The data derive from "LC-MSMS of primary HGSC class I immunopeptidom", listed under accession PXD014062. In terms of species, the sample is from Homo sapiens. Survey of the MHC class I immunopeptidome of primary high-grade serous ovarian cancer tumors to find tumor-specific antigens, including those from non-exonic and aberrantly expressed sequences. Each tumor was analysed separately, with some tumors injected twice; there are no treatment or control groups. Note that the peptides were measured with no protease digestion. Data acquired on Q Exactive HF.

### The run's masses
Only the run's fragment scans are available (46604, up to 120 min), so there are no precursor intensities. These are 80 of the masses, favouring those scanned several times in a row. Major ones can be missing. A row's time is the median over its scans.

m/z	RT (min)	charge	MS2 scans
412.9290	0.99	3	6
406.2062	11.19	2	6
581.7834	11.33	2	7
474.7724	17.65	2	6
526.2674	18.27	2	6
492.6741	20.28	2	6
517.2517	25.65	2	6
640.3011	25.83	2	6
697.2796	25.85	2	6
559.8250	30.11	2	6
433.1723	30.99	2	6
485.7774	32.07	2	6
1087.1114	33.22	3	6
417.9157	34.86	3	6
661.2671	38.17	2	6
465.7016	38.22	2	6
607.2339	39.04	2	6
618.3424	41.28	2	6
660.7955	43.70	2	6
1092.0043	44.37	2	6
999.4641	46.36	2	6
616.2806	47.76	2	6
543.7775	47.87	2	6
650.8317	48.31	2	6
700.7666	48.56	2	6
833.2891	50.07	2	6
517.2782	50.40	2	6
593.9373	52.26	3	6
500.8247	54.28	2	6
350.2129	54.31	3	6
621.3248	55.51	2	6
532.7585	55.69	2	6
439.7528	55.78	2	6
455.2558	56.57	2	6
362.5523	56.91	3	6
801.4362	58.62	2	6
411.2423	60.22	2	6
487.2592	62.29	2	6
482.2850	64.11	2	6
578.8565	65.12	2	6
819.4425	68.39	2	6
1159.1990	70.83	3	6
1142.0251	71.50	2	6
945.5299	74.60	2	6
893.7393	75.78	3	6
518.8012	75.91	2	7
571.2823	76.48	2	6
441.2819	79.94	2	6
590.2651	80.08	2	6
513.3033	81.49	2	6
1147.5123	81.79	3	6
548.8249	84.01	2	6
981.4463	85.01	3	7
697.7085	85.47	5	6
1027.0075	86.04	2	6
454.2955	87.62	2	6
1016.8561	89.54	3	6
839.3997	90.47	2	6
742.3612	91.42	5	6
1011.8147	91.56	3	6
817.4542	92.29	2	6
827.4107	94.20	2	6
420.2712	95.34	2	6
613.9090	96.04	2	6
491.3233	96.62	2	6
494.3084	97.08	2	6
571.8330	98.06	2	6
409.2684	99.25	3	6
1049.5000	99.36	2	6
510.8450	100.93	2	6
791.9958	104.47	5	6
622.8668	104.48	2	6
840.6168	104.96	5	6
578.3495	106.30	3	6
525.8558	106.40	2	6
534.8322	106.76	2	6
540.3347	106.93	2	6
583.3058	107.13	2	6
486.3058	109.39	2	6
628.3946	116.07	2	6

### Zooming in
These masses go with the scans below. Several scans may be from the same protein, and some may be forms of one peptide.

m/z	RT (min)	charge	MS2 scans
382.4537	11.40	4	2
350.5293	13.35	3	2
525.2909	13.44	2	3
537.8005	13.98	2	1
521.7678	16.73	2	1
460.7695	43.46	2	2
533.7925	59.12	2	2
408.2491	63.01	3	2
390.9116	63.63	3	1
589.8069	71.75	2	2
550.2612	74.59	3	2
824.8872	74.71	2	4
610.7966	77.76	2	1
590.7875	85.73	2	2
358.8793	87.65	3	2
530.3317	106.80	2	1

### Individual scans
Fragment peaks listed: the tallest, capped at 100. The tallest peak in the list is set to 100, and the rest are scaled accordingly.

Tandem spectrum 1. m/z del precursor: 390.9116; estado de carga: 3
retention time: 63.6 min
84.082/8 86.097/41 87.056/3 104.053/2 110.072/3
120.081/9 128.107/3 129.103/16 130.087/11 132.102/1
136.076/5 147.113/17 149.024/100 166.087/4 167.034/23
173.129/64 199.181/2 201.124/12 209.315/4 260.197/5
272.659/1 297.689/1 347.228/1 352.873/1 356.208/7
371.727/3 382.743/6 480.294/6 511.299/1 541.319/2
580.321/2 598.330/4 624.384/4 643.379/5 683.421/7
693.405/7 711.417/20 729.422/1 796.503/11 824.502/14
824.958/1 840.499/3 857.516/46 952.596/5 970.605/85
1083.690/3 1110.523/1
Best candidate: SIIPRGSLSLK (0.99)
Protein: Transformation/transcription domain-associated protein (TRRAP, Q9Y4A5)
Explained peaks:
84.08: K-NH3 immonium
86.10: L/I immonium
129.10: y1-H2O
130.09: y1-NH3
147.11: y1
173.13: a2
201.12: b2
260.20: y2
347.23: y3
356.21: b7(2+)
511.30: PRGSL internal
598.33: PRGSLS internal
624.38: b6
683.42: a7
693.41: b7-H2O
711.42: b7
796.50: a8
824.50: b8
840.50: y8-NH3
857.52: y8
952.60: y9-H2O
970.61: y9
1083.69: y10

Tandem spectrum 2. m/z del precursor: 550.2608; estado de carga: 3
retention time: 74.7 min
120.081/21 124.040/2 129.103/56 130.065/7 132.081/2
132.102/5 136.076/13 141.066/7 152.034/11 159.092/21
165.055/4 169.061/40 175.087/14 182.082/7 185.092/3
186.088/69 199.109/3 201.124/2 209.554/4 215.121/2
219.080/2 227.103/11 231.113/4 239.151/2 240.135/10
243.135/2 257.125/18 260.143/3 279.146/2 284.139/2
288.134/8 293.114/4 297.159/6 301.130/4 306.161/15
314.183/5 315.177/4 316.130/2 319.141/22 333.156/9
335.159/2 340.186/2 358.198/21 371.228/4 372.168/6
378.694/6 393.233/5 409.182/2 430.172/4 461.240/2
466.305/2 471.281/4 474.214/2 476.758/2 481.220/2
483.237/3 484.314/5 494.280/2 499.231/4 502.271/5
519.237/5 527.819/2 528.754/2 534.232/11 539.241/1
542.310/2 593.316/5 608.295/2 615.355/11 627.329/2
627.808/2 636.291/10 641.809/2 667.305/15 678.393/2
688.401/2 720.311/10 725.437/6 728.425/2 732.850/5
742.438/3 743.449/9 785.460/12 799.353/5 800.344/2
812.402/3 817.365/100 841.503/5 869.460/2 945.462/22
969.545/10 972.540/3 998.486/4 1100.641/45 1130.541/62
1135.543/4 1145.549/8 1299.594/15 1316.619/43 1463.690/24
Best candidate: GQFWGQKPWSQHY (0.99)
Protein: Heterogeneous nuclear ribonucleoprotein U (HNRNPU, Q00839)
Explained peaks:
120.08: F immonium
136.08: Y immonium
159.09: W immonium
169.06: b2-NH3
182.08: y1
186.09: b2
284.14: PW internal
301.13: y2-H2O
314.18: GQK internal
316.13: b3-NH3
319.14: y2
333.16: b3
372.17: WGQ internal
409.18: y6(2+)
430.17: y3-NH3
499.23: PWSQ internal
519.24: b4
528.75: y8-NH3(2+)
534.23: y4
539.24: WSQH internal
636.29: PWSQH internal
720.31: y5
799.35: y6-H2O
800.34: y6-NH3
817.37: y6
945.46: y7
1130.54: y9
1299.59: y10-NH3
1316.62: y10
1463.69: y11
Probably mixed in: KMLEKLPEL (2+, m/z 550.82): y1 132.10, b2 260.14, y3 358.20, y4 471.28, b4 502.27, y6 728.43, b6 743.45, y7 841.50, b8 969.55, y8 972.54

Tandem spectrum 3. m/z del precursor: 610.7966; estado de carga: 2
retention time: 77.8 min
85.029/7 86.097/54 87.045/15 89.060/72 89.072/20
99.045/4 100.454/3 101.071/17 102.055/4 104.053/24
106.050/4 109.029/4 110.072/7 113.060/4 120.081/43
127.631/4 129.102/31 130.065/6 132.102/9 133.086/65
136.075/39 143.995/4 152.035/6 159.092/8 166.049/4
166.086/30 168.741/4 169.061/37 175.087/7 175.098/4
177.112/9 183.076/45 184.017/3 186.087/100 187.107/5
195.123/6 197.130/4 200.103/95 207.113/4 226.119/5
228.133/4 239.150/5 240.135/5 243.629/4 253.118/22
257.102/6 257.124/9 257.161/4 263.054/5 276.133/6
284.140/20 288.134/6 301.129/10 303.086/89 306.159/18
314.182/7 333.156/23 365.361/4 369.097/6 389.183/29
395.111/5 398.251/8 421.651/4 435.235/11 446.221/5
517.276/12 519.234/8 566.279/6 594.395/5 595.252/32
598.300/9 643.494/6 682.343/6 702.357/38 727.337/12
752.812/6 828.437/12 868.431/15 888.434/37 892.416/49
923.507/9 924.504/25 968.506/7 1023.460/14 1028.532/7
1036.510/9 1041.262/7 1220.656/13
Compared with scan 2, the neutral mass is about 428.18 Da lighter. Shared peaks include scan 2's b2, b3 and b4. Shifted by that mass: that scan's y4 to 106.05 (y1 here), y6 to 389.18 (y3 here), y7 to 517.28 (y4 here), y9 to 702.36 (y6 here), y10 to 888.43 (y7 here).
Best candidate: GQFWGQKPWS (0.99)
Protein: Heterogeneous nuclear ribonucleoprotein U (HNRNPU, Q00839)
Explained peaks:
101.07: Q immonium
106.05: y1
120.08: F immonium
159.09: W immonium
169.06: b2-NH3
186.09: b2
314.18: GQK internal
333.16: b3
389.18: y3
517.28: y4
519.23: b4
702.36: y6
888.43: y7

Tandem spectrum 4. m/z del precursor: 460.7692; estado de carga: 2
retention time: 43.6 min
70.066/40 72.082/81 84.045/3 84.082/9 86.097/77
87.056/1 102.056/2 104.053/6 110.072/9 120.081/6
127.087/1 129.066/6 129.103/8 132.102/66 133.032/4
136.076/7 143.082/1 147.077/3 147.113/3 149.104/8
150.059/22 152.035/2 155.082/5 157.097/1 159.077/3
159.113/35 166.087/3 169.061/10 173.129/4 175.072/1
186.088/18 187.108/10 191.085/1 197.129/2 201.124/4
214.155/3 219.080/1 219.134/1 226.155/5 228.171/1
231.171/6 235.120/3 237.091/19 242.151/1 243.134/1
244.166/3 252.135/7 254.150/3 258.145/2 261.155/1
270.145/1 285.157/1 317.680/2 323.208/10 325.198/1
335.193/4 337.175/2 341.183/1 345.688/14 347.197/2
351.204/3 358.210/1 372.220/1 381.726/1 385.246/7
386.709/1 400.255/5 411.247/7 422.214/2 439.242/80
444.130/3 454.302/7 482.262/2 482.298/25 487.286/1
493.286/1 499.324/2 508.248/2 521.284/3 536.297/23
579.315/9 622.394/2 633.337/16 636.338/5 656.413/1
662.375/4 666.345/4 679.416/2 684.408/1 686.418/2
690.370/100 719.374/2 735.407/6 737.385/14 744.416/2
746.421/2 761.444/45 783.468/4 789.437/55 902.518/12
Best candidate: RPANPPGVL (0.99)
Protein: Myosin-10 (MYH10, P35580)
Explained peaks:
70.07: P immonium
72.08: V immonium
86.10: L/I immonium
87.06: N immonium
127.09: PG-CO internal
129.10: GV-CO internal
132.10: y1
155.08: PG internal
157.10: GV internal
186.09: AN internal
231.17: y2
252.14: PPG internal
254.15: PGV internal
325.20: b3
337.18: b7-NH3(2+)
345.69: b7(2+)
351.20: PPGV internal
385.25: y4
386.71: b8-NH3(2+)
411.25: a4
422.21: b4-NH3
439.24: b4
482.30: y5
536.30: b5
579.32: y6-NH3
662.38: a7
690.37: b7
761.44: a8
789.44: b8

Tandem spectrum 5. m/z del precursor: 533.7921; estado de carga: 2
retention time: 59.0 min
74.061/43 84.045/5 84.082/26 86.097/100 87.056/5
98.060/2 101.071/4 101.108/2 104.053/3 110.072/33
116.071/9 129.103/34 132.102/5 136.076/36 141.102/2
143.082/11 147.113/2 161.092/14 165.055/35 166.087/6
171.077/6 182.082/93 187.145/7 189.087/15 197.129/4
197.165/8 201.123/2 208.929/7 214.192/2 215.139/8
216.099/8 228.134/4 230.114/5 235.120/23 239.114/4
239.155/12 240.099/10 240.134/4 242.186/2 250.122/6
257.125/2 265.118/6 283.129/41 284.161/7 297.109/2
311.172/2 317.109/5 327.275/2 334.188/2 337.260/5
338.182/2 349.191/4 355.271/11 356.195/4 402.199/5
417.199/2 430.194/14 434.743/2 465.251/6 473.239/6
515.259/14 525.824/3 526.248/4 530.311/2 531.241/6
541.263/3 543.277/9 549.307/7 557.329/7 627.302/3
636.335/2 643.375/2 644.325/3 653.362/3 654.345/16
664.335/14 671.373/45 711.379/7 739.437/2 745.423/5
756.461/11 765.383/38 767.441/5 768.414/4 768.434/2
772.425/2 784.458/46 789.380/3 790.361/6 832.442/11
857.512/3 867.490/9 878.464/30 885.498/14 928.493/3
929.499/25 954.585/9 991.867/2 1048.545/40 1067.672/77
Best candidate: KIISDNLTY (0.99)
Protein: Nucleolar protein 58 (NOP58, Q9Y2X3)
Explained peaks:
74.06: T immonium
84.08: K-NH3 immonium
86.10: L/I immonium
87.06: N immonium
101.11: a1
136.08: Y immonium
182.08: y1
214.19: a2
242.19: b2
265.12: y2-H2O
283.13: y2
317.11: SDN internal
327.28: a3
337.26: b3-H2O
355.27: b3
430.19: ISDN internal
434.74: b8-NH3(2+)
557.33: b5
643.38: a6
653.36: b6-H2O
654.35: b6-NH3
671.37: b6
756.46: a7
784.46: b7
857.51: a8
867.49: b8-H2O
885.50: b8

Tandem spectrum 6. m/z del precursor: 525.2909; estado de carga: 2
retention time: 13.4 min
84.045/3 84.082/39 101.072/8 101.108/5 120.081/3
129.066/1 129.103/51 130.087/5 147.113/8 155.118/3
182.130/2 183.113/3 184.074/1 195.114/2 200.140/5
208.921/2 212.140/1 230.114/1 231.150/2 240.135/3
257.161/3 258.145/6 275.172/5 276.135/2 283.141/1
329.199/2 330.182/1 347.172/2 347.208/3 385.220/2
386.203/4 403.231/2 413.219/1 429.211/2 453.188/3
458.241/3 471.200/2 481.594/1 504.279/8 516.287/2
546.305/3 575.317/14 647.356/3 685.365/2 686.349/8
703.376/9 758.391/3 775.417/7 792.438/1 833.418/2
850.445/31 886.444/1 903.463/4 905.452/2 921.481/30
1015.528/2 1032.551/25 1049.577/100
Best candidate: KAFQATQQK (0.99)
Protein: Histone-lysine N-methyltransferase SETD7 (SETD7, Q8WTS6)
Explained peaks:
84.05: Q-NH3 immonium
84.08: K-NH3 immonium
101.07: Q immonium
101.11: a1
120.08: F immonium
129.10: y1-H2O
130.09: y1-NH3
147.11: y1
182.13: b2-H2O
183.11: b2-NH3
200.14: b2
230.11: TQ internal
257.16: y2-H2O
258.15: y2-NH3
275.17: y2
276.14: FQ internal
329.20: b3-H2O
330.18: b3-NH3
347.17: AFQ internal
347.21: b3
385.22: y3-H2O
386.20: y3-NH3
403.23: y3
429.21: QATQ internal
458.24: b4-NH3
504.28: y4
516.29: prec-H2O(2+)
546.31: b5
575.32: y5
647.36: b6
685.37: y6-H2O
686.35: y6-NH3
703.38: y6
758.39: b7-NH3
775.42: b7
833.42: y7-NH3
850.45: y7
886.44: b8-NH3
903.46: b8
921.48: y8
1049.58: prec

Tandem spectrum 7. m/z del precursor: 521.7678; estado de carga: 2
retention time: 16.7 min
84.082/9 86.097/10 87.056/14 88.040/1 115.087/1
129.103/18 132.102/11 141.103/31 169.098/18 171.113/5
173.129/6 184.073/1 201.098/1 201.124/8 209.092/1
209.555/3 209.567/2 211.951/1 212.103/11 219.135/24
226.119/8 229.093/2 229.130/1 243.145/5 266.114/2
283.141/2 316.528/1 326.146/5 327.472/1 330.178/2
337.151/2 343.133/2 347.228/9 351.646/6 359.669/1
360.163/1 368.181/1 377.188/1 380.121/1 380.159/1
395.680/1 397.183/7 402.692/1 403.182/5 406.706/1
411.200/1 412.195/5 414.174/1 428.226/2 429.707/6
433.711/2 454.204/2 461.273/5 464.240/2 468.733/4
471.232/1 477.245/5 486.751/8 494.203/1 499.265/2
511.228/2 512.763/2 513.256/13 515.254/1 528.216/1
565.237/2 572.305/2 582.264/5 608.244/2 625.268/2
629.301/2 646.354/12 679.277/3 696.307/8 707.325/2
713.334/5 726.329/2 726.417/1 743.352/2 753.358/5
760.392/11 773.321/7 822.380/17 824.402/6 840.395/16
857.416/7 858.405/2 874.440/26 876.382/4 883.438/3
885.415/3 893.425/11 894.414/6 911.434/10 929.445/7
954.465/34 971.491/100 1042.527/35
Best candidate: APNNGQNKSL (0.99)
Protein: REST corepressor 1 (RCOR1, Q9UKL0)
Explained peaks:
84.08: K-NH3 immonium
86.10: L/I immonium
87.06: N immonium
132.10: y1
141.10: a2
169.10: b2
201.10: NN-CO internal
201.12: y2-H2O
212.10: PN internal
219.14: y2
229.09: NN internal
243.15: NK internal
266.11: b3-NH3
283.14: b3
326.15: PNN internal
330.18: NKS internal
347.23: y3
380.16: b4-NH3
397.18: b4
414.17: NNGQ internal
428.23: GQNK internal
454.20: b5
461.27: y4
477.25: y9-H2O(2+)
511.23: PNNGQ internal
512.76: prec-H2O(2+)
513.26: prec-NH3(2+)
565.24: b6-NH3
572.31: y5-NH3
582.26: b6
625.27: PNNGQN internal
646.35: y6
679.28: b7-NH3
696.31: b7
760.39: y7
824.40: b8
857.42: y8-NH3
874.44: y8
883.44: a9
893.43: b9-H2O
894.41: b9-NH3
911.43: b9
954.47: y9-NH3
971.49: y9
1042.53: prec

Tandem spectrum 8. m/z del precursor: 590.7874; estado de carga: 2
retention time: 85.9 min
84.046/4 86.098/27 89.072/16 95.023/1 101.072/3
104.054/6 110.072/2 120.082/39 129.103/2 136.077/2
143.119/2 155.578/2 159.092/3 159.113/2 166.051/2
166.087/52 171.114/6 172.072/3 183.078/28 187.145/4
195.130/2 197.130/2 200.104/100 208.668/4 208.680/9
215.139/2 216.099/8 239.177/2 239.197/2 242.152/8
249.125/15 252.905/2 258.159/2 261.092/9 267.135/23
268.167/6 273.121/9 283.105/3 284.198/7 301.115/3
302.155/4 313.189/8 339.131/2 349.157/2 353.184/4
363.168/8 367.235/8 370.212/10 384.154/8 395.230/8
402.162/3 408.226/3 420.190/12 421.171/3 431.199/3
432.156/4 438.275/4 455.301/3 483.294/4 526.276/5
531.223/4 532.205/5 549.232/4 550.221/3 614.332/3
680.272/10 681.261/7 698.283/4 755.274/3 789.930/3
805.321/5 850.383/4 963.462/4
Best candidate: AQIGLMEGNTF (0.99)
Protein: Transformation/transcription domain-associated protein (TRRAP, Q9Y4A5)
Explained peaks:
84.05: E-H2O immonium
86.10: L/I immonium
101.07: Q immonium
104.05: M immonium
120.08: F immonium
143.12: IG-CO internal
166.09: y1
171.11: IG internal
172.07: GN internal
183.08: b2-NH3
200.10: b2
216.10: NT internal
242.15: QI internal
249.13: y2-H2O
261.09: ME internal
267.14: y2
273.12: GNT internal
283.11: EGN-H2O internal
284.20: IGL internal
301.12: EGN internal
302.16: GLM internal
313.19: b3
353.18: b4-NH3
363.17: y3-H2O
370.21: b4
402.16: EGNT internal
420.19: y4-H2O
421.17: y4-NH3
431.20: GLME internal
432.16: MEGN internal
455.30: a5
483.29: b5
549.23: y5-H2O
550.22: y5-NH3
614.33: b6
680.27: y6-H2O
681.26: y6-NH3
698.28: y6
850.38: y8-H2O
963.46: y9-H2O

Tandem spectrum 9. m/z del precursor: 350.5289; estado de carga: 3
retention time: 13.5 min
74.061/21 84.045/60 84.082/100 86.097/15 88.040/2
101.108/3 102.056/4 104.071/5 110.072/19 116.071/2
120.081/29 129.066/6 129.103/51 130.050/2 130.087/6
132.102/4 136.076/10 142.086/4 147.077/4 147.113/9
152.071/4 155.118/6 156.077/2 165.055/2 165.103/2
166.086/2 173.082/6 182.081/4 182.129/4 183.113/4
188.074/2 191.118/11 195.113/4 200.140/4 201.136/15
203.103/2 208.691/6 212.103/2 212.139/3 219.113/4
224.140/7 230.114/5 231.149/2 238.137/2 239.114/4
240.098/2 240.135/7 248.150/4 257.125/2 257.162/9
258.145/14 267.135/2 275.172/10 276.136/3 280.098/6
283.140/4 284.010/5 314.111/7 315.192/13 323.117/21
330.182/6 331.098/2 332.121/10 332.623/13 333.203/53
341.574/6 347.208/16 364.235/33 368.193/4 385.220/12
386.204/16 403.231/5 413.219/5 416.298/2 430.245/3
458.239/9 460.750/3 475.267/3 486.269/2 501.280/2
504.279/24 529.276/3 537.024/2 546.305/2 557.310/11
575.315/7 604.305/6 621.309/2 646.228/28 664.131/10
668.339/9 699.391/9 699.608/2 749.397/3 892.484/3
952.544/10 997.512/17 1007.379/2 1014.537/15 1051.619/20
The same neutral mass as scan 6, in a different charge state and at about the same time. The peaks in common include that scan's b2, b3, b5, y1, y2, y3, y4 and y5.
Best candidate: KAFQATQQK (0.99)
Protein: Histone-lysine N-methyltransferase SETD7 (SETD7, Q8WTS6)
Explained peaks:
74.06: y1(2+)
84.05: Q-NH3 immonium
84.08: K-NH3 immonium
101.11: a1
120.08: F immonium
129.10: y1-H2O
130.09: y1-NH3
147.11: y1
165.10: b3-H2O(2+)
182.13: b2-H2O
183.11: b2-NH3
200.14: b2
238.14: b4(2+)
257.16: y2-H2O
258.15: y2-NH3
275.17: y2
330.18: b3-NH3
347.21: b3
385.22: y3-H2O
386.20: y3-NH3
403.23: y3
458.24: b4-NH3
475.27: b4
486.27: y4-H2O
504.28: y4
529.28: b5-NH3
546.31: b5
557.31: y5-H2O
575.32: y5

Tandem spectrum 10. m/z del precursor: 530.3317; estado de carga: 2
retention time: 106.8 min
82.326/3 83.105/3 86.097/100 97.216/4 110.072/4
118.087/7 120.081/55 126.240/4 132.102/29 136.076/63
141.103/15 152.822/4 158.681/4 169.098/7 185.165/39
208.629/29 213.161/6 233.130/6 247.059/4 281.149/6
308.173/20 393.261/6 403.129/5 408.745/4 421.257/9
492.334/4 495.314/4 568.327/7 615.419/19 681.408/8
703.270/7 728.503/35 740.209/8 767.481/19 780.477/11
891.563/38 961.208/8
Best candidate: APYLLRTLL (0.98)
Protein: Transmembrane protein 102 (TMEM102, Q8N9M5)
Explained peaks:
86.10: L/I immonium
132.10: y1
136.08: Y immonium
141.10: a2
169.10: b2
615.42: y5
728.50: y6
891.56: y7

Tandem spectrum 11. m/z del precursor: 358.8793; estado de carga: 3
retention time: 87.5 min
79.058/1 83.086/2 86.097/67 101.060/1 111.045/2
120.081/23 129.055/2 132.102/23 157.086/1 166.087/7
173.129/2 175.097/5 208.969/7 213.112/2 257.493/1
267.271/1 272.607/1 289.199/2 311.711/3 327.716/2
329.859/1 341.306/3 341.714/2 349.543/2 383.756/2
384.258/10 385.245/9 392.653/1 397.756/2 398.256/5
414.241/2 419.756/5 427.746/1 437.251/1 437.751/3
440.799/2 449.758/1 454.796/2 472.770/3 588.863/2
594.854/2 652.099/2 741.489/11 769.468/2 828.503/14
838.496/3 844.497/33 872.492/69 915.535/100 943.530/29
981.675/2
Best candidate: RVRPLFCAL (0.55)
Protein: Protein ERGIC-53 (LMAN1, P49257), if the peptide is right
Explained peaks:
86.10: L/I immonium
120.08: b2-NH3(2+)
132.10: y1
311.71: b5(2+)
385.25: b6(2+)
427.75: b7-H2O(2+)
844.50: a7
872.49: b7
915.54: a8
943.53: b8

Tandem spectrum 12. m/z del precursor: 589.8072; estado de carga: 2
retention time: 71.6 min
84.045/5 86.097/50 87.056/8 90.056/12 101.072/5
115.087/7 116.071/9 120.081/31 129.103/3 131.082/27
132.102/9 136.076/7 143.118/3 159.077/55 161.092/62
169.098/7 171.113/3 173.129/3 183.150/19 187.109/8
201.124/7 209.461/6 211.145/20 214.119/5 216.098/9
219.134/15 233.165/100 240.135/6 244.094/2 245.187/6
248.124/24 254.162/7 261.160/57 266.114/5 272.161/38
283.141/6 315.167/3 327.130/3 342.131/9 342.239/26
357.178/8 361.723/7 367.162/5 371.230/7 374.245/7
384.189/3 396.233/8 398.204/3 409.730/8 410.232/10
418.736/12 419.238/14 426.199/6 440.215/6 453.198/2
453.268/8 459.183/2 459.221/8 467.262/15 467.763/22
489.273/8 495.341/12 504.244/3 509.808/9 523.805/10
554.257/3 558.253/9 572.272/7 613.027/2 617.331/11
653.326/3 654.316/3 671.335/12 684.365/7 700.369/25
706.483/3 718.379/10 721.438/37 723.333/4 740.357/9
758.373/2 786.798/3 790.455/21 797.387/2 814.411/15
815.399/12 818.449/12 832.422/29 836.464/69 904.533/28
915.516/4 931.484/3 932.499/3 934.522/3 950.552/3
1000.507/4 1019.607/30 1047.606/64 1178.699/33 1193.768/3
Best candidate: FILDQTNVSAA (0.99)
Protein: Heterogeneous nuclear ribonucleoprotein U (HNRNPU, Q00839)
Explained peaks:
84.05: Q-NH3 immonium
86.10: L/I immonium
87.06: N immonium
90.06: y1
101.07: Q immonium
120.08: F immonium
161.09: y2
233.17: a2
248.12: y3
261.16: b2
315.17: TNV internal
357.18: LDQ internal
374.25: b3
459.18: DQTN internal
489.27: b4
617.33: b5
700.37: b6-H2O
718.38: b6
814.41: b7-H2O
815.40: b7-NH3
832.42: b7
931.48: b8
1000.51: b9-H2O
Probably mixed in: RPKLPEDPLL (2+, m/z 589.35): y1 132.10, y2 245.19, b2 254.16, y3 342.24, b4 495.34, b6 721.44, b7 836.46

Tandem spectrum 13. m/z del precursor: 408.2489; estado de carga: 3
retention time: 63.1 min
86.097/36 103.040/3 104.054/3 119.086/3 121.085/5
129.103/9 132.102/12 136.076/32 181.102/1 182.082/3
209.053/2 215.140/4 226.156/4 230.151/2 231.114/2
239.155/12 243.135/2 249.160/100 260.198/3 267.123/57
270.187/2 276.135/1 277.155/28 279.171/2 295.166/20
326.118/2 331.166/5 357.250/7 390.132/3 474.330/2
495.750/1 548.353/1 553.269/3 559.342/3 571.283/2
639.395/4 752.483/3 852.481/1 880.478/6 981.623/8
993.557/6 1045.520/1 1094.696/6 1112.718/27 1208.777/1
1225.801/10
Best candidate: unassigned

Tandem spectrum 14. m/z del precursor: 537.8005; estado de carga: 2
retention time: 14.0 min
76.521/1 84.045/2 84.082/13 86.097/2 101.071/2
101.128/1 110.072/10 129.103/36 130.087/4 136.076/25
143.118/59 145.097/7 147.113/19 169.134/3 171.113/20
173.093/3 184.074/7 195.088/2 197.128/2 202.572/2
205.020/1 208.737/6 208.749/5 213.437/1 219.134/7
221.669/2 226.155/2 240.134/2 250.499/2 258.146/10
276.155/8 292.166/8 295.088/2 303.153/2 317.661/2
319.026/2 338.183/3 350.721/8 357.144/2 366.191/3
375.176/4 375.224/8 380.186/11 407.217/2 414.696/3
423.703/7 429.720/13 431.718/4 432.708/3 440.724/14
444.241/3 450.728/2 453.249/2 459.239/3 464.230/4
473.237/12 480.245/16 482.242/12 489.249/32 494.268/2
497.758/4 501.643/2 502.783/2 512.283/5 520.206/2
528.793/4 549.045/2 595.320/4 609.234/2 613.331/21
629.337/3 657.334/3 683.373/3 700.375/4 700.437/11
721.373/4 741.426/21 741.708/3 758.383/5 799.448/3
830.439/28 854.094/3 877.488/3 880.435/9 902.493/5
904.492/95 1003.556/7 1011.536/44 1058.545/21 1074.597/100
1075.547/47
Best candidate: AVYKTHVEK (0.99)
Protein: Caspase-4 (CASP4, P49662)
Explained peaks:
84.05: E-H2O immonium
84.08: K-NH3 immonium
110.07: H immonium
129.10: y1-H2O
130.09: y1-NH3
136.08: Y immonium
143.12: a2
147.11: y1
171.11: b2
258.15: y2-H2O
276.16: y2
338.18: THV internal
375.22: y3
494.27: y4-H2O
512.28: y4
528.79: prec-H2O(2+)
595.32: y5-H2O
613.33: y5
700.38: b6
741.43: y6
799.45: b7
904.49: y7
1003.56: y8
1074.60: prec

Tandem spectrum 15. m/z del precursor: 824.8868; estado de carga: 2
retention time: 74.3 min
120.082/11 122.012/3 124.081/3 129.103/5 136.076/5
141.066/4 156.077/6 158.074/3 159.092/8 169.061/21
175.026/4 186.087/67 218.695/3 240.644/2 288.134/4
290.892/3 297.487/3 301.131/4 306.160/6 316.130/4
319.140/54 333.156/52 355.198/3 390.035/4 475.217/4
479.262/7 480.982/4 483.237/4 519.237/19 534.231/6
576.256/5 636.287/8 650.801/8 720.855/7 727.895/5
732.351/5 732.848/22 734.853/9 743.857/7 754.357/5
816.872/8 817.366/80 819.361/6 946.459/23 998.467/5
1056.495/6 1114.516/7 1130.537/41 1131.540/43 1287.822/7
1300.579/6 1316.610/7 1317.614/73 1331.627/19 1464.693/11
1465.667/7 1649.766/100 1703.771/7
Same neutral mass as scan 2, at another charge and at about the same time. Shared peaks include scan 2's b2, b3, b4, y2, y4, y6, y9 and y10.
Best candidate: GQFWGQKPWSQHY (0.99)
Protein: Heterogeneous nuclear ribonucleoprotein U (HNRNPU, Q00839)
Explained peaks:
120.08: F immonium
136.08: Y immonium
159.09: W immonium
169.06: b2-NH3
186.09: b2
301.13: y2-H2O
316.13: b3-NH3
319.14: y2
333.16: b3
519.24: b4
534.23: y4
576.26: b5
636.29: PWSQH internal
732.35: y11(2+)
817.37: y6
1056.50: y8-NH3
1130.54: y9
1131.54: y9 M+1
1316.61: y10

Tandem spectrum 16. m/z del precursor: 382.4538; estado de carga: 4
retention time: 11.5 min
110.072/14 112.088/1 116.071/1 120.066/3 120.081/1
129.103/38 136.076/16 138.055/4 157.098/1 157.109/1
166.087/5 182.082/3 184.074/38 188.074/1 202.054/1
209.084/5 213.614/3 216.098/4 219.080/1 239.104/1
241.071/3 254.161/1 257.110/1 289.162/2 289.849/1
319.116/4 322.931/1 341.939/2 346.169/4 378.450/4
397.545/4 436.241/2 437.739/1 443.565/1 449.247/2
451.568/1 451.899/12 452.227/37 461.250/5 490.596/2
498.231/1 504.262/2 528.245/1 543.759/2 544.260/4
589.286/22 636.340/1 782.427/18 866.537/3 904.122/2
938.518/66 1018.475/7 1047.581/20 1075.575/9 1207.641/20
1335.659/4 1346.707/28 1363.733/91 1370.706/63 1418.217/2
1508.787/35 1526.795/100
Best candidate: GVKRPREDHGRGY (0.99)
Protein: Heterogeneous nuclear ribonucleoprotein U (HNRNPU, Q00839)
Explained peaks:
110.07: H immonium
112.09: R-NH3 immonium
129.10: a2
136.08: Y immonium
157.10: b2
182.08: y1
239.10: y2
449.25: b12(3+)
452.23: y4
461.25: b8-NH3(2+)
490.60: y12(3+)
498.23: PRED internal
543.76: y9(2+)
589.29: y5
636.34: b11-NH3(2+)
938.52: b8
1047.58: a9
1075.58: b9
1370.71: y11
1526.80: prec

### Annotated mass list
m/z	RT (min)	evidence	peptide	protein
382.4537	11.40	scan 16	GVKRPREDHGRGY	HNRNPU
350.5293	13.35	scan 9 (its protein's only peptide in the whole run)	KAFQATQQK	SETD7 (rests on one peptide)
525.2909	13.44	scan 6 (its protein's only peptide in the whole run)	KAFQATQQK	SETD7 (rests on one peptide)
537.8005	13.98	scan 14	AVYKTHVEK	CASP4
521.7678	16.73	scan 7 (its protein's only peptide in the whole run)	APNNGQNKSL	RCOR1 (rests on one peptide)
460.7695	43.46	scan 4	RPANPPGVL	MYH10
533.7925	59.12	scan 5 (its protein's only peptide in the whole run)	KIISDNLTY	NOP58 (rests on one peptide)
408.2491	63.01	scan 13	unknown	-
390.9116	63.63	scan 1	SIIPRGSLSLK	TRRAP
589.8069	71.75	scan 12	FILDQTNVSAA	HNRNPU
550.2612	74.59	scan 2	GQFWGQKPWSQHY	HNRNPU
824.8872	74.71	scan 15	GQFWGQKPWSQHY	HNRNPU
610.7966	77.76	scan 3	GQFWGQKPWS	HNRNPU
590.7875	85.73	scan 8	AQIGLMEGNTF	TRRAP
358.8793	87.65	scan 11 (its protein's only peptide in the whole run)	RVRPLFCAL (uncertain)	LMAN1, if the peptide is right (rests on one peptide)
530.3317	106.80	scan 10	APYLLRTLL	TMEM102

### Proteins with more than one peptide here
- Scans 1 and 8: 2 peptides of Transformation/transcription domain-associated protein (TRRAP, Q9Y4A5). These scans cover residues 213-223 and 1304-1314 of its 3859 residues.
- Scans 2, 3, 12, 15 and 16: 4 peptides of Heterogeneous nuclear ribonucleoprotein U (HNRNPU, Q00839). These scans cover residues 245-257, 577-587 and 808-820 of its 825 residues.